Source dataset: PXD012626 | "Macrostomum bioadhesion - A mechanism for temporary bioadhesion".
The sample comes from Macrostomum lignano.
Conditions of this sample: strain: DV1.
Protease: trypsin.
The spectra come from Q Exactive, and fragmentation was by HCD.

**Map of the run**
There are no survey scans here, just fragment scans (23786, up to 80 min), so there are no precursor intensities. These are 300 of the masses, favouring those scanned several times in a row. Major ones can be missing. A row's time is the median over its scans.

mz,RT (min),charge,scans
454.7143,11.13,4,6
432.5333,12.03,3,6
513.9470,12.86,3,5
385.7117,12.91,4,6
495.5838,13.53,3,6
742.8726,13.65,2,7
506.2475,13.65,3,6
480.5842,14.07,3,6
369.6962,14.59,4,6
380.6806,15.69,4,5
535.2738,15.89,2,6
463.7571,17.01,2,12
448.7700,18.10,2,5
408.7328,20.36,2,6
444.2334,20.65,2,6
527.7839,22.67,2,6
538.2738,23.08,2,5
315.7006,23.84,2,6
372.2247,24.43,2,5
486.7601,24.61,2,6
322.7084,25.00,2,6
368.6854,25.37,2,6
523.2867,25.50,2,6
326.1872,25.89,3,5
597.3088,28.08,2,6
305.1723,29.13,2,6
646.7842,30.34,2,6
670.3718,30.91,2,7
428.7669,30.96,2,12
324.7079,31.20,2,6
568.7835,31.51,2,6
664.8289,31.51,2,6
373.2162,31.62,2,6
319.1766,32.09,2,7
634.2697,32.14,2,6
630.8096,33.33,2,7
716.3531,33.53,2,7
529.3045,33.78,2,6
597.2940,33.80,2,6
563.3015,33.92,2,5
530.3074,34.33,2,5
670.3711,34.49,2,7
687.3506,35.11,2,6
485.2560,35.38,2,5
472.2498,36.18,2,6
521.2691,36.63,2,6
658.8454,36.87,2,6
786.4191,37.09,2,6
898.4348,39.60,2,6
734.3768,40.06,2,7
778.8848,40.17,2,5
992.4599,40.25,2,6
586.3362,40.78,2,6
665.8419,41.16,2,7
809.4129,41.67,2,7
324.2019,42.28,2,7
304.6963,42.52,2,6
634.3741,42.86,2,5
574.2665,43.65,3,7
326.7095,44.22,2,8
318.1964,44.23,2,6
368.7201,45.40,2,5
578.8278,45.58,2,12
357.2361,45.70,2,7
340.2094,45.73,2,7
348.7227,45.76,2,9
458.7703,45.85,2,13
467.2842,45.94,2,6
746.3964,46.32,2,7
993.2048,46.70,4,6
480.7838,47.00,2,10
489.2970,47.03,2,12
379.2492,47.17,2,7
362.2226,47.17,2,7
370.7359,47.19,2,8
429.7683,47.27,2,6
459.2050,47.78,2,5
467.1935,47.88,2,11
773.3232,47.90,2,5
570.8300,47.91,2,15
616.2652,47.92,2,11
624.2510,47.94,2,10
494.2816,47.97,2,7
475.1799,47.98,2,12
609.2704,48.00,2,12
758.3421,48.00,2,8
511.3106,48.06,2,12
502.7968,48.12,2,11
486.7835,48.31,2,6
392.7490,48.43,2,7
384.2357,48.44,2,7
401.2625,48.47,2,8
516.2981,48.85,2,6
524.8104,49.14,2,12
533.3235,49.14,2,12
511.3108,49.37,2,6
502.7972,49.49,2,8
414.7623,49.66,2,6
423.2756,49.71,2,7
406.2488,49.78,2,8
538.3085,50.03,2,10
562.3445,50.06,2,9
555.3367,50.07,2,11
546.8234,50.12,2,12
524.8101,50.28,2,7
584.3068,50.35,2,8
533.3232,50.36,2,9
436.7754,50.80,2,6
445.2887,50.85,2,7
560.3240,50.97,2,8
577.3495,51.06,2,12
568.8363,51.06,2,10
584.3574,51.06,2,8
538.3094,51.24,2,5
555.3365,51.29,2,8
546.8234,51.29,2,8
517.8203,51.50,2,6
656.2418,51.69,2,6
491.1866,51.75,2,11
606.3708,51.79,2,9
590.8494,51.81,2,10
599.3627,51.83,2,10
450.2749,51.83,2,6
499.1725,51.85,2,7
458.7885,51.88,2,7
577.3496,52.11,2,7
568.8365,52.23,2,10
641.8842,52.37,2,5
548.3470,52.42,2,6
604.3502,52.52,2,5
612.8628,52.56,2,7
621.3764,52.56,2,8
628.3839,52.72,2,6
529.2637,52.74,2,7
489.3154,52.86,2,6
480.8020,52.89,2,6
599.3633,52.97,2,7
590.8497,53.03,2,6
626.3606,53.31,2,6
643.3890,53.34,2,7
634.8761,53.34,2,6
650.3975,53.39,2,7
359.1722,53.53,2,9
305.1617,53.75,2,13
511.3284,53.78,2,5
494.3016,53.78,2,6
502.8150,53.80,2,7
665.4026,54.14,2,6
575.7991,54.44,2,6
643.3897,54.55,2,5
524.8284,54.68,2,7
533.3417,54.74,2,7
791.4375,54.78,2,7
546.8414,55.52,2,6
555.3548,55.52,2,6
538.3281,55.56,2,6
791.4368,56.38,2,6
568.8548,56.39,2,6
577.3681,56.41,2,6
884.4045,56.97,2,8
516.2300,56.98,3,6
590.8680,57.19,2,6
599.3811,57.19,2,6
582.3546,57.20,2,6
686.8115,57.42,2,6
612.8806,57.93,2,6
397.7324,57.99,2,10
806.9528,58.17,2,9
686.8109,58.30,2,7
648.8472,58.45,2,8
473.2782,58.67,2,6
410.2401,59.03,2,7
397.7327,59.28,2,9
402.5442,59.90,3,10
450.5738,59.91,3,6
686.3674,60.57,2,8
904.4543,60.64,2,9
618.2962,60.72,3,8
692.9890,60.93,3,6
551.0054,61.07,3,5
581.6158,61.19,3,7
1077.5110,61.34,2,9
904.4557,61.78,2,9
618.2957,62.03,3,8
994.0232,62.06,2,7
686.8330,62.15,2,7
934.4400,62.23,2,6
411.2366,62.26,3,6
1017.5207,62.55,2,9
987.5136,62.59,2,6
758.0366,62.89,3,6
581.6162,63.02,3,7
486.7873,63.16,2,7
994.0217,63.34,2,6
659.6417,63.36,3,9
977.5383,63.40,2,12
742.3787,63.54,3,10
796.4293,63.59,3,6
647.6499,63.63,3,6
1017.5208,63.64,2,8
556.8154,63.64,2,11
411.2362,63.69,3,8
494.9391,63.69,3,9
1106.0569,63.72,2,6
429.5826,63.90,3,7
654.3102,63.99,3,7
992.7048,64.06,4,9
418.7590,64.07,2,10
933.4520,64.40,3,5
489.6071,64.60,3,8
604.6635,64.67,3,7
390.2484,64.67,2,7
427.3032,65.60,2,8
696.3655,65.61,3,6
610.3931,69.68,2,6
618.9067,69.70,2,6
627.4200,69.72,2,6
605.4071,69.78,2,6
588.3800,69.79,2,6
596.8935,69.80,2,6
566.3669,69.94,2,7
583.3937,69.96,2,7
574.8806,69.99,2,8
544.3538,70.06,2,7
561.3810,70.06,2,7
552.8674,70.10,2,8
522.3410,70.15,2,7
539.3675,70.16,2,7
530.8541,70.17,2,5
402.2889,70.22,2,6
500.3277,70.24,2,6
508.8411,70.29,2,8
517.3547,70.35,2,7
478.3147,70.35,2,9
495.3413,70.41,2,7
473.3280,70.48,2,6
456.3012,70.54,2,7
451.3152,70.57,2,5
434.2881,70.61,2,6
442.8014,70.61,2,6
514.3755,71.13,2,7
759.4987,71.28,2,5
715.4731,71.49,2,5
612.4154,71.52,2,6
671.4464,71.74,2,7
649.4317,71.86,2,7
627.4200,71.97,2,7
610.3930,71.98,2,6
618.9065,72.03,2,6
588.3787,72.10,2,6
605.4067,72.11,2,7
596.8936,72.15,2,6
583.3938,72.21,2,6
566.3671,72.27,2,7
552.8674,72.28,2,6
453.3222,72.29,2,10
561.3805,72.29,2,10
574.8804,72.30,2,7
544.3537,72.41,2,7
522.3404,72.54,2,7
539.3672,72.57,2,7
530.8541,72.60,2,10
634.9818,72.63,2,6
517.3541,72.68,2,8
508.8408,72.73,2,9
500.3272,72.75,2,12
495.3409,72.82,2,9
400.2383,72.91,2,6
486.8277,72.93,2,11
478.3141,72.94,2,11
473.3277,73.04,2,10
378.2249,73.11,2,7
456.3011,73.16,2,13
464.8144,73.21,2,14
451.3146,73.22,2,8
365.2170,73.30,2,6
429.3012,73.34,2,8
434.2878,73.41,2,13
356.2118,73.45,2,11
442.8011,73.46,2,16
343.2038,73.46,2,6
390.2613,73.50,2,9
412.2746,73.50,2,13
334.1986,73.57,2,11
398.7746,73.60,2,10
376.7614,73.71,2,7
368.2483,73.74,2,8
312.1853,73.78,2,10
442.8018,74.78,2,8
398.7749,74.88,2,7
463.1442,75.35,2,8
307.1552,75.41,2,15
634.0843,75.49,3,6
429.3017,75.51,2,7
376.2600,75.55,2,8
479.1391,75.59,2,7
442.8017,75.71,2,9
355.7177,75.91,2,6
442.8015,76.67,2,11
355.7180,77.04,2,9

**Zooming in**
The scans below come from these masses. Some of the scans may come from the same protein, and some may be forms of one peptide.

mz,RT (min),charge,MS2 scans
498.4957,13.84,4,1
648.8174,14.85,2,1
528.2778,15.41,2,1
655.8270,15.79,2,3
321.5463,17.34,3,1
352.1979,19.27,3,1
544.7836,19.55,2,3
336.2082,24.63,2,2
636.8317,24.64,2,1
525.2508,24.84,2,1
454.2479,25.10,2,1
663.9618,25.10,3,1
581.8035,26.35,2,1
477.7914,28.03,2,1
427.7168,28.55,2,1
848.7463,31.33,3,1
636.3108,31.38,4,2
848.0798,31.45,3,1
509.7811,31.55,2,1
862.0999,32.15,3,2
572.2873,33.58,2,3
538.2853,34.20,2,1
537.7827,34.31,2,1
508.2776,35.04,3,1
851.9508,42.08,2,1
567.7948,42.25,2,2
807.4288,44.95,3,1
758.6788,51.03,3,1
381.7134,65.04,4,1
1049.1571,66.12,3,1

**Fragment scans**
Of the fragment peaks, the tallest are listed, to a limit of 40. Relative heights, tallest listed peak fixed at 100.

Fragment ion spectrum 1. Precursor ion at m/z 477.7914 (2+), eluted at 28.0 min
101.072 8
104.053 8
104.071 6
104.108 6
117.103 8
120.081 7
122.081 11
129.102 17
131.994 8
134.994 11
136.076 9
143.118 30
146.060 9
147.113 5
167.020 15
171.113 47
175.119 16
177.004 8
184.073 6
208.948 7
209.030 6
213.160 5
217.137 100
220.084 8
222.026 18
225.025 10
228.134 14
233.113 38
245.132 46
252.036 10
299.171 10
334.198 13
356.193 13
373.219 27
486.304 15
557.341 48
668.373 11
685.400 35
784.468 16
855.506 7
Assignment: VAVQALPTR, 99%
Fragment annotation:
- immonium Q, 101.072
- a2, 143.118
- b2, 171.113
- y1, 175.119
- internal VQ, 228.134
- internal AVQ, 299.171
- y6-H2O^2, 334.198
- y3-NH3, 356.193
- y3, 373.219
- y4, 486.304
- y5, 557.341
- y6-NH3, 668.373
- y6, 685.400
- y7, 784.468
- y8, 855.506

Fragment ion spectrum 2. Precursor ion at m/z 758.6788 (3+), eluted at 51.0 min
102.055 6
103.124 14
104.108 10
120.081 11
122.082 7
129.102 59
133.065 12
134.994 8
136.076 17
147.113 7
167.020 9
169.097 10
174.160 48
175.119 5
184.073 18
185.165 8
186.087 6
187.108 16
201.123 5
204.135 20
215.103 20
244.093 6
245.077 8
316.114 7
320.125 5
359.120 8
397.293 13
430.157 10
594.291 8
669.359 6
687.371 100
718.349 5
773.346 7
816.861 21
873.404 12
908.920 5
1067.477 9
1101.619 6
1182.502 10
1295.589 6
Assignment: VDENALSSYIDSFDRDQDGK, 99%
Fragment annotation:
- immonium E, 102.055
- immonium F, 120.081
- y1-H2O, 129.102
- immonium Y, 136.076
- y1, 147.113
- a2, 187.108
- y2, 204.135
- b2, 215.103
- internal DEN, 359.120
- internal DENA, 430.157
- y6, 718.349
- y13^2, 773.346
- y14^2, 816.861
- y15^2, 873.404
- y16^2, 908.920
- y9, 1067.477
- y10, 1182.502
- y11, 1295.589

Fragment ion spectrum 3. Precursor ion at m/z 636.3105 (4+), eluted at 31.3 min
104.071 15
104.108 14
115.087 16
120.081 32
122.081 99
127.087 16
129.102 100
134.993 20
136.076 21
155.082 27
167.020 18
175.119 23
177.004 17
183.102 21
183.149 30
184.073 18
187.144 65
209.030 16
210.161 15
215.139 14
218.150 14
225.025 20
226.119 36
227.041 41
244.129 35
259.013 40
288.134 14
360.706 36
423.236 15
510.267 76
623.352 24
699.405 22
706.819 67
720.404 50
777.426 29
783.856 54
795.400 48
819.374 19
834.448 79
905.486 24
Assignment: AADKPADGADKEGADPGAAGGPISFTR, 90%
Fragment annotation:
- a2, 115.087
- immonium F, 120.081
- internal PG-CO, 127.087
- internal PG, 155.082
- y1, 175.119
- internal PGA, 226.119
- internal DK, 244.129
- y6^2, 360.706
- y3, 423.236
- y4, 510.267
- y5, 623.352
- b15^2, 706.819
- y6, 720.404
- y7, 777.426
- b17^2, 783.856
- b18^2, 819.374
- y8, 834.448
- y9, 905.486

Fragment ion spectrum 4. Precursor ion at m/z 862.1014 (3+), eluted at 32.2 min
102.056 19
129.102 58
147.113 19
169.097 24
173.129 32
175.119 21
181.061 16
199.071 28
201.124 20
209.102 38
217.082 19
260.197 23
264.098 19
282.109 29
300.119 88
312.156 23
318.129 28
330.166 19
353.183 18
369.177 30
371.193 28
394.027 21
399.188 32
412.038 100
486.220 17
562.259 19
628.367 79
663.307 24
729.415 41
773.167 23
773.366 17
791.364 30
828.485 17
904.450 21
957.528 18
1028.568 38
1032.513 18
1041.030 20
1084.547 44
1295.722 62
Assignment: ESTVSGGENADNKPAVAEVTPAAEIK, 90%
Fragment annotation:
- a1, 102.056
- y1-H2O, 129.102
- y1, 147.113
- internal PA, 169.097
- internal TV-CO, 173.129
- b2-H2O, 199.071
- internal TV, 201.124
- b2, 217.082
- y2, 260.197
- b3-H2O, 300.119
- internal EVT-H2O, 312.156
- b3, 318.129
- internal EVT, 330.166
- internal PAAE, 369.177
- internal AVAE, 371.193
- b4-H2O, 399.188
- b5-H2O, 486.220
- y6, 628.367
- y7, 729.415
- y8, 828.485
- y9, 957.528
- y10, 1028.568
- y21-NH3^2, 1032.513
- y21^2, 1041.030
- y22^2, 1084.547
- y13, 1295.722

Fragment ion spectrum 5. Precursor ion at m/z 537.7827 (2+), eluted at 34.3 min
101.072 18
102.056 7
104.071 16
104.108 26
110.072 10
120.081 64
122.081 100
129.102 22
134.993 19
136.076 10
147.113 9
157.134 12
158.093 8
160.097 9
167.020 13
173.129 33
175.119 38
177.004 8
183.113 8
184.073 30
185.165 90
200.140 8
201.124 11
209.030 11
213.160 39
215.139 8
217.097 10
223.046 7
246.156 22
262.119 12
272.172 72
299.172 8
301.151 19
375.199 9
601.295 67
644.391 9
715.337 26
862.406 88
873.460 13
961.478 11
Assignment: IVFNPEEAR, 99%
Fragment annotation:
- immonium E, 102.056
- immonium F, 120.081
- y1-NH3, 158.093
- y1, 175.119
- a2, 185.165
- b2, 213.160
- y2, 246.156
- internal FN, 262.119
- y5^2, 301.151
- y3, 375.199
- y5, 601.295
- y6, 715.337
- y7, 862.406
- y8, 961.478

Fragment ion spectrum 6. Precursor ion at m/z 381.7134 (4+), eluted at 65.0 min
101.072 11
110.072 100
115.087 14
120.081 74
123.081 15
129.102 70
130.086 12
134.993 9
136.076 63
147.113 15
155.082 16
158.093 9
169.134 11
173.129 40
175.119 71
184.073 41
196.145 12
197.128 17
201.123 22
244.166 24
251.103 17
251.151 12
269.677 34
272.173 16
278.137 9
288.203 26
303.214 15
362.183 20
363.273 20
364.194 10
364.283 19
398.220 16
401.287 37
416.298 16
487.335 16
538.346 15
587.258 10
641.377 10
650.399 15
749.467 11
Assignment: TGAHGYPVVFLHPK at M+1, 65%
Fragment annotation:
- immonium H, 110.072
- immonium F, 120.081
- y1-H2O, 129.102
- y1-NH3, 130.086
- immonium Y, 136.076
- y1, 147.113
- y2, 244.166
- y3-NH3, 364.194
- internal FLH, 398.220
- b6, 587.258
- y5, 641.377

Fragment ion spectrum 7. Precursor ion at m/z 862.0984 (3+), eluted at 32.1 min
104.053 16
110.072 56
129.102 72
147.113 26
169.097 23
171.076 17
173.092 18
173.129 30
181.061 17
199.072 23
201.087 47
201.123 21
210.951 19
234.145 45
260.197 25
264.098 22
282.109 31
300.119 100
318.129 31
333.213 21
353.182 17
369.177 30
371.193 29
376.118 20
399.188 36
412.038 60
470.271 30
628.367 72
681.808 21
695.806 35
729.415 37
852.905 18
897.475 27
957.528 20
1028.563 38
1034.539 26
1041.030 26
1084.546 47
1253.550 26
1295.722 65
Same precursor as scan 4 and at about the same time. The peaks in common include scan 4's y2, y6, y7, y9, y10, y13, y21^2 and y22^2.
Assignment: ESTVSGGENADNKPAVAEVTPAAEIK, 90%
Fragment annotation:
- y1-H2O, 129.102
- y1, 147.113
- internal PA, 169.097
- internal AE-CO, 173.092
- internal TV-CO, 173.129
- b2-H2O, 199.072
- internal AE, 201.087
- internal TV, 201.123
- y2, 260.197
- b3-H2O, 300.119
- b3, 318.129
- internal PAAE, 369.177
- internal AVAE, 371.193
- b4-H2O, 399.188
- y6, 628.367
- y7, 729.415
- y9, 957.528
- y10, 1028.563
- y21^2, 1041.030
- y22^2, 1084.546
- y13, 1295.722

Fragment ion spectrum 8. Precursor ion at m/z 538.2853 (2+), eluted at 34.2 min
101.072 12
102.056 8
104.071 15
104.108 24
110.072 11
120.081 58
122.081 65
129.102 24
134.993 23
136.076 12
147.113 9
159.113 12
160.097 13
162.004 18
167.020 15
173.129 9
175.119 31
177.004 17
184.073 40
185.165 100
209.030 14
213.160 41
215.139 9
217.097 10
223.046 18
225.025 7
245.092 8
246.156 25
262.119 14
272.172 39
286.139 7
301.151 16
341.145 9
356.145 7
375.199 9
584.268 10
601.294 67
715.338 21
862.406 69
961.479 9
Assignment: IVFNPEEAR at M+1, 99%
Fragment annotation:
- immonium E, 102.056
- immonium F, 120.081
- y1, 175.119
- a2, 185.165
- b2, 213.160
- y2, 246.156
- internal FN, 262.119
- y5^2, 301.151
- internal NPE, 341.145
- internal PEE, 356.145
- y3, 375.199
- y5-NH3, 584.268
- y5, 601.294
- y6, 715.338
- y7, 862.406
- y8, 961.479

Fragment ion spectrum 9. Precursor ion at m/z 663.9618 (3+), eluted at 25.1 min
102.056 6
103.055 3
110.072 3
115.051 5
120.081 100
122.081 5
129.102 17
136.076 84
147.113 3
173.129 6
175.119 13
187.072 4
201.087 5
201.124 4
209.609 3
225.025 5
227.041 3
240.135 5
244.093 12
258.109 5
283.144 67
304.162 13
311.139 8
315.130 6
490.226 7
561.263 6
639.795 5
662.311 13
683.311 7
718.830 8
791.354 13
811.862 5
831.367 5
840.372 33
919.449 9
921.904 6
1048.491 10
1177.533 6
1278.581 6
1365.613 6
Assignment: FYGGEASTEEKETAGEER, 99%
Fragment annotation:
- immonium E, 102.056
- internal GG, 115.051
- immonium F, 120.081
- immonium Y, 136.076
- y1, 175.119
- internal GE, 187.072
- internal EA, 201.087
- internal GGE, 244.093
- internal GEA, 258.109
- a2, 283.144
- y2, 304.162
- b2, 311.139
- internal GGEA, 315.130
- y4, 490.226
- y5, 561.263
- y11^2, 639.795
- y6, 662.311
- y12^2, 683.311
- y13^2, 718.830
- y7, 791.354
- y15^2, 811.862
- y16-H2O^2, 831.367
- y16^2, 840.372
- y8, 919.449
- y17^2, 921.904
- y9, 1048.491
- y10, 1177.533
- y11, 1278.581
- y12, 1365.613

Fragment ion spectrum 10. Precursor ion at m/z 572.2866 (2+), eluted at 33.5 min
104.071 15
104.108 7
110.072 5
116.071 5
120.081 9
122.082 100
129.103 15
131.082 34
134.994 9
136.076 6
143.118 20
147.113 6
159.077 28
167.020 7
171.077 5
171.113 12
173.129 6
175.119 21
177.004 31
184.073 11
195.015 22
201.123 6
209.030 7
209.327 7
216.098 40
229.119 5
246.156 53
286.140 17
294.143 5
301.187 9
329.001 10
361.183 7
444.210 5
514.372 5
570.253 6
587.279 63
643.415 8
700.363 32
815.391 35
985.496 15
Assignment: SAGLDLPEDAR, 99%
Fragment annotation:
- a2, 131.082
- internal GL-CO, 143.118
- b2, 159.077
- internal GL, 171.113
- y1, 175.119
- internal LD-CO, 201.123
- b3, 216.098
- internal LD, 229.119
- y2, 246.156
- internal GLD, 286.140
- y5^2, 294.143
- y3, 361.183
- b5, 444.210
- y5-NH3, 570.253
- y5, 587.279
- y6, 700.363
- y7, 815.391
- y9, 985.496

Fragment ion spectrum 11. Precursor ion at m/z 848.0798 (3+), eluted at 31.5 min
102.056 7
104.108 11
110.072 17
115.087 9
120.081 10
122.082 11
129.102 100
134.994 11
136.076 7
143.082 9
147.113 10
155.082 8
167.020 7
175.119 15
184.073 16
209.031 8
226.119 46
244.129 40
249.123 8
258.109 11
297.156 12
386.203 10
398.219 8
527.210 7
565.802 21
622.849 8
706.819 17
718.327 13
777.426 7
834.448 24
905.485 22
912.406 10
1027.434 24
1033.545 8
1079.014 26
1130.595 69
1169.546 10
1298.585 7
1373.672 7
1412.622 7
The same neutral mass as scan 3, in a different charge state and at about the same time. Shared peaks include that scan's b15^2, y1, y7, y8 and y9.
Assignment: AADKPADGADKEGADPGAAGGPISFTR, 90%
Fragment annotation:
- immonium E, 102.056
- a2, 115.087
- immonium F, 120.081
- b2, 143.082
- internal PG, 155.082
- y1, 175.119
- internal PGA, 226.119
- internal DK, 244.129
- internal FT, 249.123
- b3, 258.109
- internal PGAA, 297.156
- b4, 386.203
- internal PADGAD, 527.210
- y12^2, 565.802
- b15^2, 706.819
- y7, 777.426
- y8, 834.448
- y9, 905.485
- b10, 912.406
- y11, 1033.545
- y23^2, 1079.014
- y12, 1130.595
- b12, 1169.546
- y15, 1373.672
- b15, 1412.622

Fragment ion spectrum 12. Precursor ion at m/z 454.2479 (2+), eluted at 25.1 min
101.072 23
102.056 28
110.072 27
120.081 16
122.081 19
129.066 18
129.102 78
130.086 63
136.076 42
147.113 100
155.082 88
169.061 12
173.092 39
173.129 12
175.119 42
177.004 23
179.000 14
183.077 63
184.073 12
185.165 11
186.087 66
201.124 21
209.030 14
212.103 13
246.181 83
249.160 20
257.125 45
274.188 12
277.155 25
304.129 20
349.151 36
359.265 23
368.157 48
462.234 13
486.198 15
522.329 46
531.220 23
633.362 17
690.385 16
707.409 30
Assignment: EAGQYIVK, 99%
Fragment annotation:
- immonium Q, 101.072
- a1, 102.056
- internal AG, 129.066
- y1-H2O, 129.102
- y1-NH3, 130.086
- immonium Y, 136.076
- y1, 147.113
- a2, 173.092
- b2-H2O, 183.077
- internal GQ, 186.087
- y2, 246.181
- internal YI-CO, 249.160
- internal AGQ, 257.125
- internal YI, 277.155
- internal GQY, 349.151
- y3, 359.265
- b4-H2O, 368.157
- internal GQYI, 462.234
- y4, 522.329
- b5-H2O, 531.220
- y5-NH3, 633.362
- y6-NH3, 690.385
- y6, 707.409

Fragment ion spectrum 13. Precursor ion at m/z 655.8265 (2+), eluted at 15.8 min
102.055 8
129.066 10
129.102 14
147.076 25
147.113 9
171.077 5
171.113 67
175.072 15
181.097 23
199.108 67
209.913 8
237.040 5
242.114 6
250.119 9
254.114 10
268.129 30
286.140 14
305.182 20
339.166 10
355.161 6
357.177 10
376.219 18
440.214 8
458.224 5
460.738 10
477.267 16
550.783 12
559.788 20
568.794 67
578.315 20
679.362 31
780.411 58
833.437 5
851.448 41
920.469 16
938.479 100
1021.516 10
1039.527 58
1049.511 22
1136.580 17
Assignment: SSPTSATTTTAGTK, 99%
Fragment annotation:
- internal AG, 129.066
- y1-H2O, 129.102
- a2, 147.076
- y1, 147.113
- internal PT-CO, 171.113
- b2, 175.072
- internal PT-H2O, 181.097
- internal PT, 199.108
- b3-H2O, 254.114
- internal SPT-H2O, 268.129
- internal SPT, 286.140
- y3, 305.182
- b4-H2O, 355.161
- internal PTSA, 357.177
- y4, 376.219
- internal PTSAT, 458.224
- y10-H2O^2, 460.738
- y5, 477.267
- y12-H2O^2, 559.788
- y12^2, 568.794
- y6, 578.315
- y7, 679.362
- y8, 780.411
- y9-H2O, 833.437
- y9, 851.448
- y10-H2O, 920.469
- y10, 938.479
- y11-H2O, 1021.516
- y11, 1039.527
- y12, 1136.580

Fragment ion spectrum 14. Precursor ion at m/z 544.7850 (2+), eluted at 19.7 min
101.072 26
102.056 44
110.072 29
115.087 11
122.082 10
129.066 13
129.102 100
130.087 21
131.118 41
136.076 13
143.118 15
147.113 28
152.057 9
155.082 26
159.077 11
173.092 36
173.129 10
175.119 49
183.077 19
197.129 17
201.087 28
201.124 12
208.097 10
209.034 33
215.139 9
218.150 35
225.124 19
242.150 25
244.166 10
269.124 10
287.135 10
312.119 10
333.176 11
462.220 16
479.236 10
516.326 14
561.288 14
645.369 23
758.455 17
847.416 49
Assignment: LQGTQVEDAK, 99%
Fragment annotation:
- immonium Q, 101.072
- immonium E, 102.056
- y1-H2O, 129.102
- y1-NH3, 130.087
- y1, 147.113
- y2-NH3, 201.124
- y2, 218.150
- b2-NH3, 225.124
- b2, 242.150
- internal QGT-H2O, 269.124
- internal QGT, 287.135
- y3, 333.176
- y4, 462.220
- y9-H2O^2, 479.236
- y5, 561.288
- y8, 847.416

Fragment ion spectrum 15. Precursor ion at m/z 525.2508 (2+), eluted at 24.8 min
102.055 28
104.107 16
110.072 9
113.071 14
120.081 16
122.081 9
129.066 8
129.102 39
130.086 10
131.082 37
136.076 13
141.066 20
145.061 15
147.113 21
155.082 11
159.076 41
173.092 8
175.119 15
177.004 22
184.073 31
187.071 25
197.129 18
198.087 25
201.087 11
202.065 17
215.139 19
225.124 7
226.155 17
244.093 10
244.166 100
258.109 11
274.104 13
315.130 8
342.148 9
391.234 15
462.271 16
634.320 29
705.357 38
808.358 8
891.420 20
Assignment: ASGEAGDAFPK, 99%
Fragment annotation:
- immonium E, 102.055
- immonium F, 120.081
- internal AG, 129.066
- y1-H2O, 129.102
- y1-NH3, 130.086
- a2, 131.082
- b2-H2O, 141.066
- internal SG, 145.061
- y1, 147.113
- b2, 159.076
- internal EA-CO, 173.092
- internal GE, 187.071
- b3-H2O, 198.087
- internal EA, 201.087
- y2-H2O, 226.155
- internal AGD, 244.093
- y2, 244.166
- internal GEA, 258.109
- internal SGE, 274.104
- internal GEAG, 315.130
- y3, 391.234
- y4, 462.271
- y6, 634.320
- y7, 705.357
- y9, 891.420

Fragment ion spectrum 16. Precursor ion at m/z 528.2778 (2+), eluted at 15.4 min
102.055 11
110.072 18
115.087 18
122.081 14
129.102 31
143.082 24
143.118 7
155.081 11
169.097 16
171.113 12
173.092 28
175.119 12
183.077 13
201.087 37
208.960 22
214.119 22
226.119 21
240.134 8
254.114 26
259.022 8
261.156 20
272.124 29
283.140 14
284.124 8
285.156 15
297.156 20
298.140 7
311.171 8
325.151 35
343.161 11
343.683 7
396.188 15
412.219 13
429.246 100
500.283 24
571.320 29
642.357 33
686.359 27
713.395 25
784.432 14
Assignment: EAAAAAAAPANK, 99%
Fragment annotation:
- a1, 102.055
- internal AA-CO, 115.087
- y1-H2O, 129.102
- internal AA, 143.082
- internal AP, 169.097
- a2, 173.092
- b2-H2O, 183.077
- b2, 201.087
- internal AAA, 214.119
- internal AAP, 240.134
- b3-H2O, 254.114
- y2, 261.156
- b3, 272.124
- internal PAN, 283.140
- internal AAAA, 285.156
- internal AAAP, 311.171
- b4-H2O, 325.151
- b4, 343.161
- b5-H2O, 396.188
- y4-NH3, 412.219
- y4, 429.246
- y5, 500.283
- y6, 571.320
- y7, 642.357
- y8, 713.395
- y9, 784.432

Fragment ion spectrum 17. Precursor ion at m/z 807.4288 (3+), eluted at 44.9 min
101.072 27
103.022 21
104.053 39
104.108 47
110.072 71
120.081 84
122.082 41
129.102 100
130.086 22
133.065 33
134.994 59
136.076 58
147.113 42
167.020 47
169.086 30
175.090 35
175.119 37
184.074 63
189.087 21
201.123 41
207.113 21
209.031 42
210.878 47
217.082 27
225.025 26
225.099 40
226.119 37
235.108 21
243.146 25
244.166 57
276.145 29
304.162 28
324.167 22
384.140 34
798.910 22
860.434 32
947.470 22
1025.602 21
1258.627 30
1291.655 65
Assignment: not identified

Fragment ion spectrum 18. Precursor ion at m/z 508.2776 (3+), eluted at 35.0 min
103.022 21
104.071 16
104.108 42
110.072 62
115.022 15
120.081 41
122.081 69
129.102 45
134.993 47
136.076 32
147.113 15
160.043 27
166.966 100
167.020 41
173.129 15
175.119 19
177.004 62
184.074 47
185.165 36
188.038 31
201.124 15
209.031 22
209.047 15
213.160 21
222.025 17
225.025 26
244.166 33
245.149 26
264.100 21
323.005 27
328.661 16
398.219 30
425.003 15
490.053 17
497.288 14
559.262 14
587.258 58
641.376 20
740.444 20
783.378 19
Assignment: TGAHGYPVVFLHPK, 90%
Fragment annotation:
- immonium H, 110.072
- immonium F, 120.081
- y1-H2O, 129.102
- immonium Y, 136.076
- y1, 147.113
- y2, 244.166
- internal FLH, 398.219
- internal VFLH, 497.288
- a6, 559.262
- b6, 587.258
- y5, 641.376
- y6, 740.444
- b8, 783.378

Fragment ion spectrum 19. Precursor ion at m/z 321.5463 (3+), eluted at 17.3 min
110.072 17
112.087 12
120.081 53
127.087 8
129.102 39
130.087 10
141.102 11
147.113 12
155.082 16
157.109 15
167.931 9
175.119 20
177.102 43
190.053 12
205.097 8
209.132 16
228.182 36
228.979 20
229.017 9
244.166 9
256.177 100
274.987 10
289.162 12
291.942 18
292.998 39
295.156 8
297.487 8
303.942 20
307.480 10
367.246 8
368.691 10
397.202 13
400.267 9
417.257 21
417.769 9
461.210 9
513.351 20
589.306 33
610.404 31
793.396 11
Assignment: RVPPLRPK, 99%
Fragment annotation:
- immonium R-NH3, 112.087
- b2-NH3^2, 120.081
- y1-H2O, 129.102
- y1-NH3, 130.087
- y1, 147.113
- a2, 228.182
- y2, 244.166
- b2, 256.177
- internal PLR, 367.246
- y3, 400.267
- y4, 513.351
- y5, 610.404

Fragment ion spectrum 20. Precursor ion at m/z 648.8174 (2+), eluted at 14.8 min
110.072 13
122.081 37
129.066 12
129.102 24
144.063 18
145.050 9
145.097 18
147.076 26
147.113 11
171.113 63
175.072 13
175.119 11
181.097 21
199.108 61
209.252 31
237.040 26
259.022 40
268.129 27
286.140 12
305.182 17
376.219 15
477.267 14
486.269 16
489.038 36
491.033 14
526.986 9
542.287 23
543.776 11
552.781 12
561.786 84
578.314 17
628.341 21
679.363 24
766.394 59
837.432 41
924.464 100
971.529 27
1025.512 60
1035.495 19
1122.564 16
Assignment: SSPTSASTTTAGTK, 99%
Fragment annotation:
- internal AG, 129.066
- y1-H2O, 129.102
- a2, 147.076
- y1, 147.113
- internal PT-CO, 171.113
- b2, 175.072
- internal PT-H2O, 181.097
- internal PT, 199.108
- internal SPT-H2O, 268.129
- internal SPT, 286.140
- y3, 305.182
- y4, 376.219
- y5, 477.267
- y12-H2O^2, 552.781
- y12^2, 561.786
- y6, 578.314
- y7, 679.363
- y8, 766.394
- y9, 837.432
- y10, 924.464
- y11, 1025.512
- y12, 1122.564

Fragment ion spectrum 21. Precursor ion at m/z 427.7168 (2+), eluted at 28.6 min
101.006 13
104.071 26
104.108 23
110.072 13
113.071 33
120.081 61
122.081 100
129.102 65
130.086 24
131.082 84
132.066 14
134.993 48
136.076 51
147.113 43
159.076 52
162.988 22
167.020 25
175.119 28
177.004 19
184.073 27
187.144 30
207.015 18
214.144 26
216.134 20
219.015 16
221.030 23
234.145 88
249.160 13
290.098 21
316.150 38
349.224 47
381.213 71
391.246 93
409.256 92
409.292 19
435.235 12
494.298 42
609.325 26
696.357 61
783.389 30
Assignment: ASSDLFSK, 99%
Fragment annotation:
- immonium F, 120.081
- y1-H2O, 129.102
- y1-NH3, 130.086
- a2, 131.082
- y1, 147.113
- b2, 159.076
- y2-H2O, 216.134
- y2, 234.145
- internal SSD, 290.098
- internal SDL, 316.150
- y3, 381.213
- y4, 494.298
- y5, 609.325
- y6, 696.357
- y7, 783.389

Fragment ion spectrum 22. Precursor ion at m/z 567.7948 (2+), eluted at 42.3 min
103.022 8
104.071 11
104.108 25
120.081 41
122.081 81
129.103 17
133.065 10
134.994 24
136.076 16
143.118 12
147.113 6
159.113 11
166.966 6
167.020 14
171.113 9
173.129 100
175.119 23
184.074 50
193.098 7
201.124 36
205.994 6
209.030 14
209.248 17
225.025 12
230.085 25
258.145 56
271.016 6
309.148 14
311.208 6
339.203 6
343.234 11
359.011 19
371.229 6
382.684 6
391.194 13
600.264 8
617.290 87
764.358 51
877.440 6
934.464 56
Assignment: SLGLFPESER, 99%
Fragment annotation:
- immonium F, 120.081
- internal LG-CO, 143.118
- internal LG, 171.113
- a2, 173.129
- y1, 175.119
- b2, 201.124
- b3, 258.145
- y5^2, 309.148
- a4, 343.234
- b4, 371.229
- y6^2, 382.684
- y3, 391.194
- y5-NH3, 600.264
- y5, 617.290
- y6, 764.358
- y7, 877.440
- y8, 934.464

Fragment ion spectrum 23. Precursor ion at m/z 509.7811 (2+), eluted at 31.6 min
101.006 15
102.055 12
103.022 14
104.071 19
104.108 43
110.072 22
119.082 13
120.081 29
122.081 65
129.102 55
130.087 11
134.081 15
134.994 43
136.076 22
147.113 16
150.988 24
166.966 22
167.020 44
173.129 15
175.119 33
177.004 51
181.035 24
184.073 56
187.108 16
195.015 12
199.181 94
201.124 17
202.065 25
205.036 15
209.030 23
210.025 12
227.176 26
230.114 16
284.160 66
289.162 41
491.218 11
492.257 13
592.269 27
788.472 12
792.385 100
Assignment: LISLTSDNR, 99%
Fragment annotation:
- y1, 175.119
- a2, 199.181
- b2, 227.176
- y2, 289.162
- y4, 491.218
- y5, 592.269
- y7, 792.385

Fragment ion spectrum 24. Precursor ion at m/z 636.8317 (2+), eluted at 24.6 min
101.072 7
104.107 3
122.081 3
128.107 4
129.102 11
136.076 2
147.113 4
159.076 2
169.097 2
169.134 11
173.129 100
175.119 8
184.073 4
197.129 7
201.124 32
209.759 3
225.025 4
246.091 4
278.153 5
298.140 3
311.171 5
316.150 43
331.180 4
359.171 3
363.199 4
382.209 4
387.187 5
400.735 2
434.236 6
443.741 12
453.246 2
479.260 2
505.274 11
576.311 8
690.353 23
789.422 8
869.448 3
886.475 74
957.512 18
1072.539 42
Assignment: TVDAPVNAAASTR, 99%
Fragment annotation:
- internal AS, 159.076
- internal AP, 169.097
- internal PV-CO, 169.134
- a2, 173.129
- y1, 175.119
- internal PV, 197.129
- b2, 201.124
- b3-H2O, 298.140
- internal PVN, 311.171
- b3, 316.150
- y3, 363.199
- internal APVN, 382.209
- b4, 387.187
- y4, 434.236
- y9^2, 443.741
- internal PVNAA, 453.246
- y10^2, 479.260
- y5, 505.274
- y6, 576.311
- y7, 690.353
- y8, 789.422
- y9-NH3, 869.448
- y9, 886.475
- y10, 957.512
- y11, 1072.539

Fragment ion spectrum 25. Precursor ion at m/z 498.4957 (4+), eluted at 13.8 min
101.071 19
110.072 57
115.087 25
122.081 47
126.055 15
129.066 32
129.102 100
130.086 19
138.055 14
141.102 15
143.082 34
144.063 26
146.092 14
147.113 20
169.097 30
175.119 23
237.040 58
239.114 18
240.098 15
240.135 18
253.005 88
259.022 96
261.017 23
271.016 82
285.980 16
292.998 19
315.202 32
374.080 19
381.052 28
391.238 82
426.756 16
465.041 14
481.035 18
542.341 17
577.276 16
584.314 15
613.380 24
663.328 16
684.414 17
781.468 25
Assignment: QQPPSGAATNSHDQEKPAK, 60%
Fragment annotation:
- a1, 101.071
- immonium H, 110.072
- y1-H2O, 129.102
- y1-NH3, 130.086
- y1, 147.113
- b2-H2O, 239.114
- b2-NH3, 240.098
- y3, 315.202
- y10^2, 577.276
- y12^2, 663.328

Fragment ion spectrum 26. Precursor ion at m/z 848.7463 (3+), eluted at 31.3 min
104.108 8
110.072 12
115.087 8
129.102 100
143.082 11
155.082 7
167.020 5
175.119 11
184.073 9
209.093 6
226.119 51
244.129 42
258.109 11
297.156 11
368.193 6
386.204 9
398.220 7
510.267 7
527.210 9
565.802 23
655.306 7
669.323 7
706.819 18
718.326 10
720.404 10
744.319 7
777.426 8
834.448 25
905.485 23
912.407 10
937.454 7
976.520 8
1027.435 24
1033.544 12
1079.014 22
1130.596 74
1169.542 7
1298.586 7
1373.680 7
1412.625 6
Assignment: AADKPADGADKEGADPGAAGGPISFTR at M+2, 99%
Fragment annotation:
- a2, 115.087
- b2, 143.082
- internal PG, 155.082
- y1, 175.119
- internal PGA, 226.119
- internal DK, 244.129
- b3, 258.109
- internal PGAA, 297.156
- b4-H2O, 368.193
- b4, 386.204
- y4, 510.267
- internal PADGAD, 527.210
- y12^2, 565.802
- b7, 669.323
- b15^2, 706.819
- y6, 720.404
- y7, 777.426
- y8, 834.448
- y9, 905.485
- b10, 912.407
- y20^2, 937.454
- y10, 976.520
- y11, 1033.544
- y23^2, 1079.014
- y12, 1130.596
- b12, 1169.542
- y15, 1373.680
- b15, 1412.625

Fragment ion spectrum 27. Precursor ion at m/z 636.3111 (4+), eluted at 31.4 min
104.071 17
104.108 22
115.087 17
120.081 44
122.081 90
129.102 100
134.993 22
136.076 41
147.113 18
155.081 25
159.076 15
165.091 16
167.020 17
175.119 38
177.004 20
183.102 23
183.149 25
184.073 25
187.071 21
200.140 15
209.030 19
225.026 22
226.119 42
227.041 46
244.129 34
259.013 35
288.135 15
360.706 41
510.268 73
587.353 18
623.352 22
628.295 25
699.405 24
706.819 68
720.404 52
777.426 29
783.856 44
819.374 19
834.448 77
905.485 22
The same neutral mass as scan 11, in a different charge state and at about the same time. Recurring here: that scan's b15^2, y1, y7, y8 and y9.
Assignment: AADKPADGADKEGADPGAAGGPISFTR, 90%
Fragment annotation:
- a2, 115.087
- immonium F, 120.081
- internal PG, 155.081
- internal AD-CO, 159.076
- y1, 175.119
- internal AD, 187.071
- internal PGA, 226.119
- internal DK, 244.129
- y6^2, 360.706
- y4, 510.268
- y5, 623.352
- b15^2, 706.819
- y6, 720.404
- y7, 777.426
- b17^2, 783.856
- b18^2, 819.374
- y8, 834.448
- y9, 905.485

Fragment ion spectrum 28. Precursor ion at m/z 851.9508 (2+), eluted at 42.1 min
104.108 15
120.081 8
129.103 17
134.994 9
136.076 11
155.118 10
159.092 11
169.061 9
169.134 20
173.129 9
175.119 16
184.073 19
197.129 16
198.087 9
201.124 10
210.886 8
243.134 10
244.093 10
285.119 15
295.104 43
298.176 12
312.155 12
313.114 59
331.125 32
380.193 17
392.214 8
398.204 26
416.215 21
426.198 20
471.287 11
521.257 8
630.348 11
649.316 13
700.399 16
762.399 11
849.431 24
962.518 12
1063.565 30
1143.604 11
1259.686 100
Assignment: EGGSIPVTLSLQESTGK, 99%
Fragment annotation:
- y1-H2O, 129.103
- b2-H2O, 169.061
- internal PV-CO, 169.134
- internal SI-CO, 173.129
- internal PV, 197.129
- internal SI, 201.124
- b3, 244.093
- internal SIP, 298.176
- b4-H2O, 313.114
- b4, 331.125
- y4, 392.214
- y8-H2O^2, 416.215
- b5-H2O, 426.198
- y5, 521.257
- y12^2, 630.348
- y6, 649.316
- y7, 762.399
- y8, 849.431
- y9, 962.518
- y10, 1063.565
- y12, 1259.686

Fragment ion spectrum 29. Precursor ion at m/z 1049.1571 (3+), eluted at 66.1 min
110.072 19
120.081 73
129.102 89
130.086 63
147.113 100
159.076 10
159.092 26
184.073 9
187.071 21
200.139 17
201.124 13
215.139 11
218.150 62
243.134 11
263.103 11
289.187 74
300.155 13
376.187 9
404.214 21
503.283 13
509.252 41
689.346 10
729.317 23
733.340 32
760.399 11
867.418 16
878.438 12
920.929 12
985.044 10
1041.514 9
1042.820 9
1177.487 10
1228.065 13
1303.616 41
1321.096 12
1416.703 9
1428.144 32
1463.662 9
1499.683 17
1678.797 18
Assignment: no confident match

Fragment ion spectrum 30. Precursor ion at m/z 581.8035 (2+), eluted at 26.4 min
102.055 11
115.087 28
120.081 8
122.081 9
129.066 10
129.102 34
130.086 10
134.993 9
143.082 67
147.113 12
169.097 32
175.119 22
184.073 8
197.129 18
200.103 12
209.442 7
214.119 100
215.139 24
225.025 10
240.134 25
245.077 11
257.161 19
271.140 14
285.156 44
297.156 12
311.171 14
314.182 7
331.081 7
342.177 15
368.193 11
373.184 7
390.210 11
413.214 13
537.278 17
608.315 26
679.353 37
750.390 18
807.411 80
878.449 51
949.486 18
Assignment: AAAAAGAAAFSQR, 99%
Fragment annotation:
- a2, 115.087
- immonium F, 120.081
- internal AG, 129.066
- b2, 143.082
- y1, 175.119
- internal AAG, 200.103
- b3, 214.119
- a4, 257.161
- internal AAAG, 271.140
- b4, 285.156
- y3-NH3, 373.184
- y3, 390.210
- b6, 413.214
- y4, 537.278
- y5, 608.315
- y6, 679.353
- y7, 750.390
- y8, 807.411
- y9, 878.449
- y10, 949.486

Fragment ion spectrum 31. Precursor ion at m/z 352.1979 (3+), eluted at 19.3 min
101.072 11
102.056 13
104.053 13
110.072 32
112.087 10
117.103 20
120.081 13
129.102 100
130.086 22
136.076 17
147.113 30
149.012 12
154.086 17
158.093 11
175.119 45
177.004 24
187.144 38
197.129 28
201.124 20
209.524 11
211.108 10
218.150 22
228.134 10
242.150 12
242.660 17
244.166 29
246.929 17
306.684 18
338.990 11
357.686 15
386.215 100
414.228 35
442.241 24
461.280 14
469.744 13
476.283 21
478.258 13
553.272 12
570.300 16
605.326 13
Assignment: VQIGRDPGGR, 99%
Fragment annotation:
- immonium Q, 101.072
- immonium R-NH3, 112.087
- y1-NH3, 158.093
- y1, 175.119
- b2-NH3, 211.108
- b2, 228.134
- y7^2, 357.686
- y4, 386.215
- y8^2, 414.228
- internal IGRD, 442.241
- y9-NH3^2, 469.744
- y9^2, 478.258

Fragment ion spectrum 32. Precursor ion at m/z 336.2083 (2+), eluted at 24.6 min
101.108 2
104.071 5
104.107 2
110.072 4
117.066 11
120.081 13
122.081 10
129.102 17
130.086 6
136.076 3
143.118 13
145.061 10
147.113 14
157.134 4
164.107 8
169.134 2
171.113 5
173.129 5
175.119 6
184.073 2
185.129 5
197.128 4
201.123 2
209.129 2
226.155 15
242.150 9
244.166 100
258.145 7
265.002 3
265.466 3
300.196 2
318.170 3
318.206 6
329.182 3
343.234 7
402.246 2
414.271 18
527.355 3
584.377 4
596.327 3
Assignment: SGIAVPK, 99%
Fragment annotation:
- immonium K, 101.108
- a2, 117.066
- y1-H2O, 129.102
- y1-NH3, 130.086
- internal GI-CO, 143.118
- b2, 145.061
- y1, 147.113
- internal IA-CO, 157.134
- internal VP-CO, 169.134
- internal GI, 171.113
- internal IA, 185.129
- internal VP, 197.128
- y2-H2O, 226.155
- internal GIA, 242.150
- y2, 244.166
- b3, 258.145
- b4, 329.182
- y3, 343.234
- y4, 414.271
- y5, 527.355
- y6, 584.377

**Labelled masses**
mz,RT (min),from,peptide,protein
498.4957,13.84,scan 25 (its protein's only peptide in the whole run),QQPPSGAATNSHDQEKPAK (uncertain),"Succinate dehydrogenase assembly factor 4, mitochondrial (A0A267FWN7), if the peptide is right (rests on one peptide)"
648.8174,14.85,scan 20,SSPTSASTTTAGTK,Uncharacterized protein (A0A267DG52)
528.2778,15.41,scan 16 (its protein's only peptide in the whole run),EAAAAAAAPANK,Lysine--tRNA ligase (A0A267ESI1) (rests on one peptide)
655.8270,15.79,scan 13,SSPTSATTTTAGTK,Uncharacterized protein (A0A267DG52)
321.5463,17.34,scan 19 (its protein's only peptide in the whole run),RVPPLRPK,Uncharacterized protein (A0A267FQW0) (rests on one peptide)
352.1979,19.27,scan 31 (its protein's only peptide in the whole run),VQIGRDPGGR,RRM domain-containing protein (A0A267EFA8) (rests on one peptide)
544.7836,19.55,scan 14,LQGTQVEDAK,"Succinate--CoA ligase [ADP-forming] subunit beta, mitochondrial (A0A267GTX1)"
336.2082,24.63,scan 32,SGIAVPK,"Succinate--CoA ligase [ADP-forming] subunit beta, mitochondrial (A0A267GTX1)"
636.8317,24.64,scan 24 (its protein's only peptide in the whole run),TVDAPVNAAASTR,RRM domain-containing protein (A0A1I8GX03) (rests on one peptide)
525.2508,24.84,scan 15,ASGEAGDAFPK,Lethal giant larvae homologue 2 domain-containing protein (A0A267EPQ3)
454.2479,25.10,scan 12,EAGQYIVK,"Succinate--CoA ligase [ADP-forming] subunit beta, mitochondrial (A0A267GTX1)"
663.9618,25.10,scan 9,FYGGEASTEEKETAGEER,a variant or close relative of Lethal giant larvae homologue 2 domain-containing protein (A0A267EPQ3)
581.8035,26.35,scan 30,AAAAAGAAAFSQR,Lethal giant larvae homologue 2 domain-containing protein (A0A267EPQ3)
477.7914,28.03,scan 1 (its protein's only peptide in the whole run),VAVQALPTR,Dpy-30 domain-containing protein (A0A267FCJ4) (rests on one peptide)
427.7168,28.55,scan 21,ASSDLFSK,"Methylmalonyl-CoA epimerase, mitochondrial (A0A267EKD3)"
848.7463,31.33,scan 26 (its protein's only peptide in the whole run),AADKPADGADKEGADPGAAGGPISFTR at M+2,40S ribosomal protein S8 (A0A267DUJ5) (rests on one peptide)
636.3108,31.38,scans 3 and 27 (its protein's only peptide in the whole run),AADKPADGADKEGADPGAAGGPISFTR,40S ribosomal protein S8 (A0A267DUJ5) (rests on one peptide)
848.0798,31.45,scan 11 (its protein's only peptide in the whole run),AADKPADGADKEGADPGAAGGPISFTR,40S ribosomal protein S8 (A0A267DUJ5) (rests on one peptide)
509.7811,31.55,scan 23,LISLTSDNR,Lethal giant larvae homologue 2 domain-containing protein (A0A267EPQ3)
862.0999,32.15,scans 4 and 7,ESTVSGGENADNKPAVAEVTPAAEIK,Lethal giant larvae homologue 2 domain-containing protein (A0A267EPQ3)
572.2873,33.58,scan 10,SAGLDLPEDAR,Lethal giant larvae homologue 2 domain-containing protein (A0A267EPQ3)
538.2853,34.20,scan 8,IVFNPEEAR at M+1,"Succinate--CoA ligase [ADP-forming] subunit beta, mitochondrial (A0A267GTX1)"
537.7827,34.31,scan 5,IVFNPEEAR,"Succinate--CoA ligase [ADP-forming] subunit beta, mitochondrial (A0A267GTX1)"
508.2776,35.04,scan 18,TGAHGYPVVFLHPK,"Methylmalonyl-CoA epimerase, mitochondrial (A0A267EKD3)"
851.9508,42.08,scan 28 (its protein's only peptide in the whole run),EGGSIPVTLSLQESTGK,Peptidase M20 dimerisation domain-containing protein (A0A267GHE5) (rests on one peptide)
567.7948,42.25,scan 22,SLGLFPESER,Uncharacterized protein (A0A267GP30)
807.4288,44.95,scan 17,unassigned,-
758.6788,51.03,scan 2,VDENALSSYIDSFDRDQDGK,Uncharacterized protein (A0A267GP30)
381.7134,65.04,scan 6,TGAHGYPVVFLHPK at M+1 (uncertain),"Methylmalonyl-CoA epimerase, mitochondrial (A0A267EKD3), if the peptide is right"
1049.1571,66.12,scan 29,unassigned,-

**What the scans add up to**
- Scans 2 and 22: 2 peptides of Uncharacterized protein (BOX15_Mlig025708g1, A0A267GP30). These scans cover residues 36-55 and 64-73 of its 144 residues.
- Scans 4, 7, 9, 10, 15, 23 and 30: 6 peptides of Lethal giant larvae homologue 2 domain-containing protein (BOX15_Mlig021097g1, A0A267EPQ3) or of its close relatives.
- Scans 5, 8, 12, 14 and 32: 4 peptides of Succinate--CoA ligase [ADP-forming] subunit beta, mitochondrial (BOX15_Mlig001210g1, A0A267GTX1). These scans cover residues 42-48, 105-113, 220-227 and 393-402 of its 448 residues.
- Scans 13 and 20: 2 peptides of Uncharacterized protein (BOX15_Mlig034179g1, A0A267DG52). These scans cover residues 58-71 and 86-99 of its 799 residues.
- Scans 18 and 21: 2 peptides of Methylmalonyl-CoA epimerase, mitochondrial (BOX15_Mlig004497g1, A0A267EKD3). These scans cover residues 63-70 and 154-167 of its 189 residues. Scan 6 may belong here too.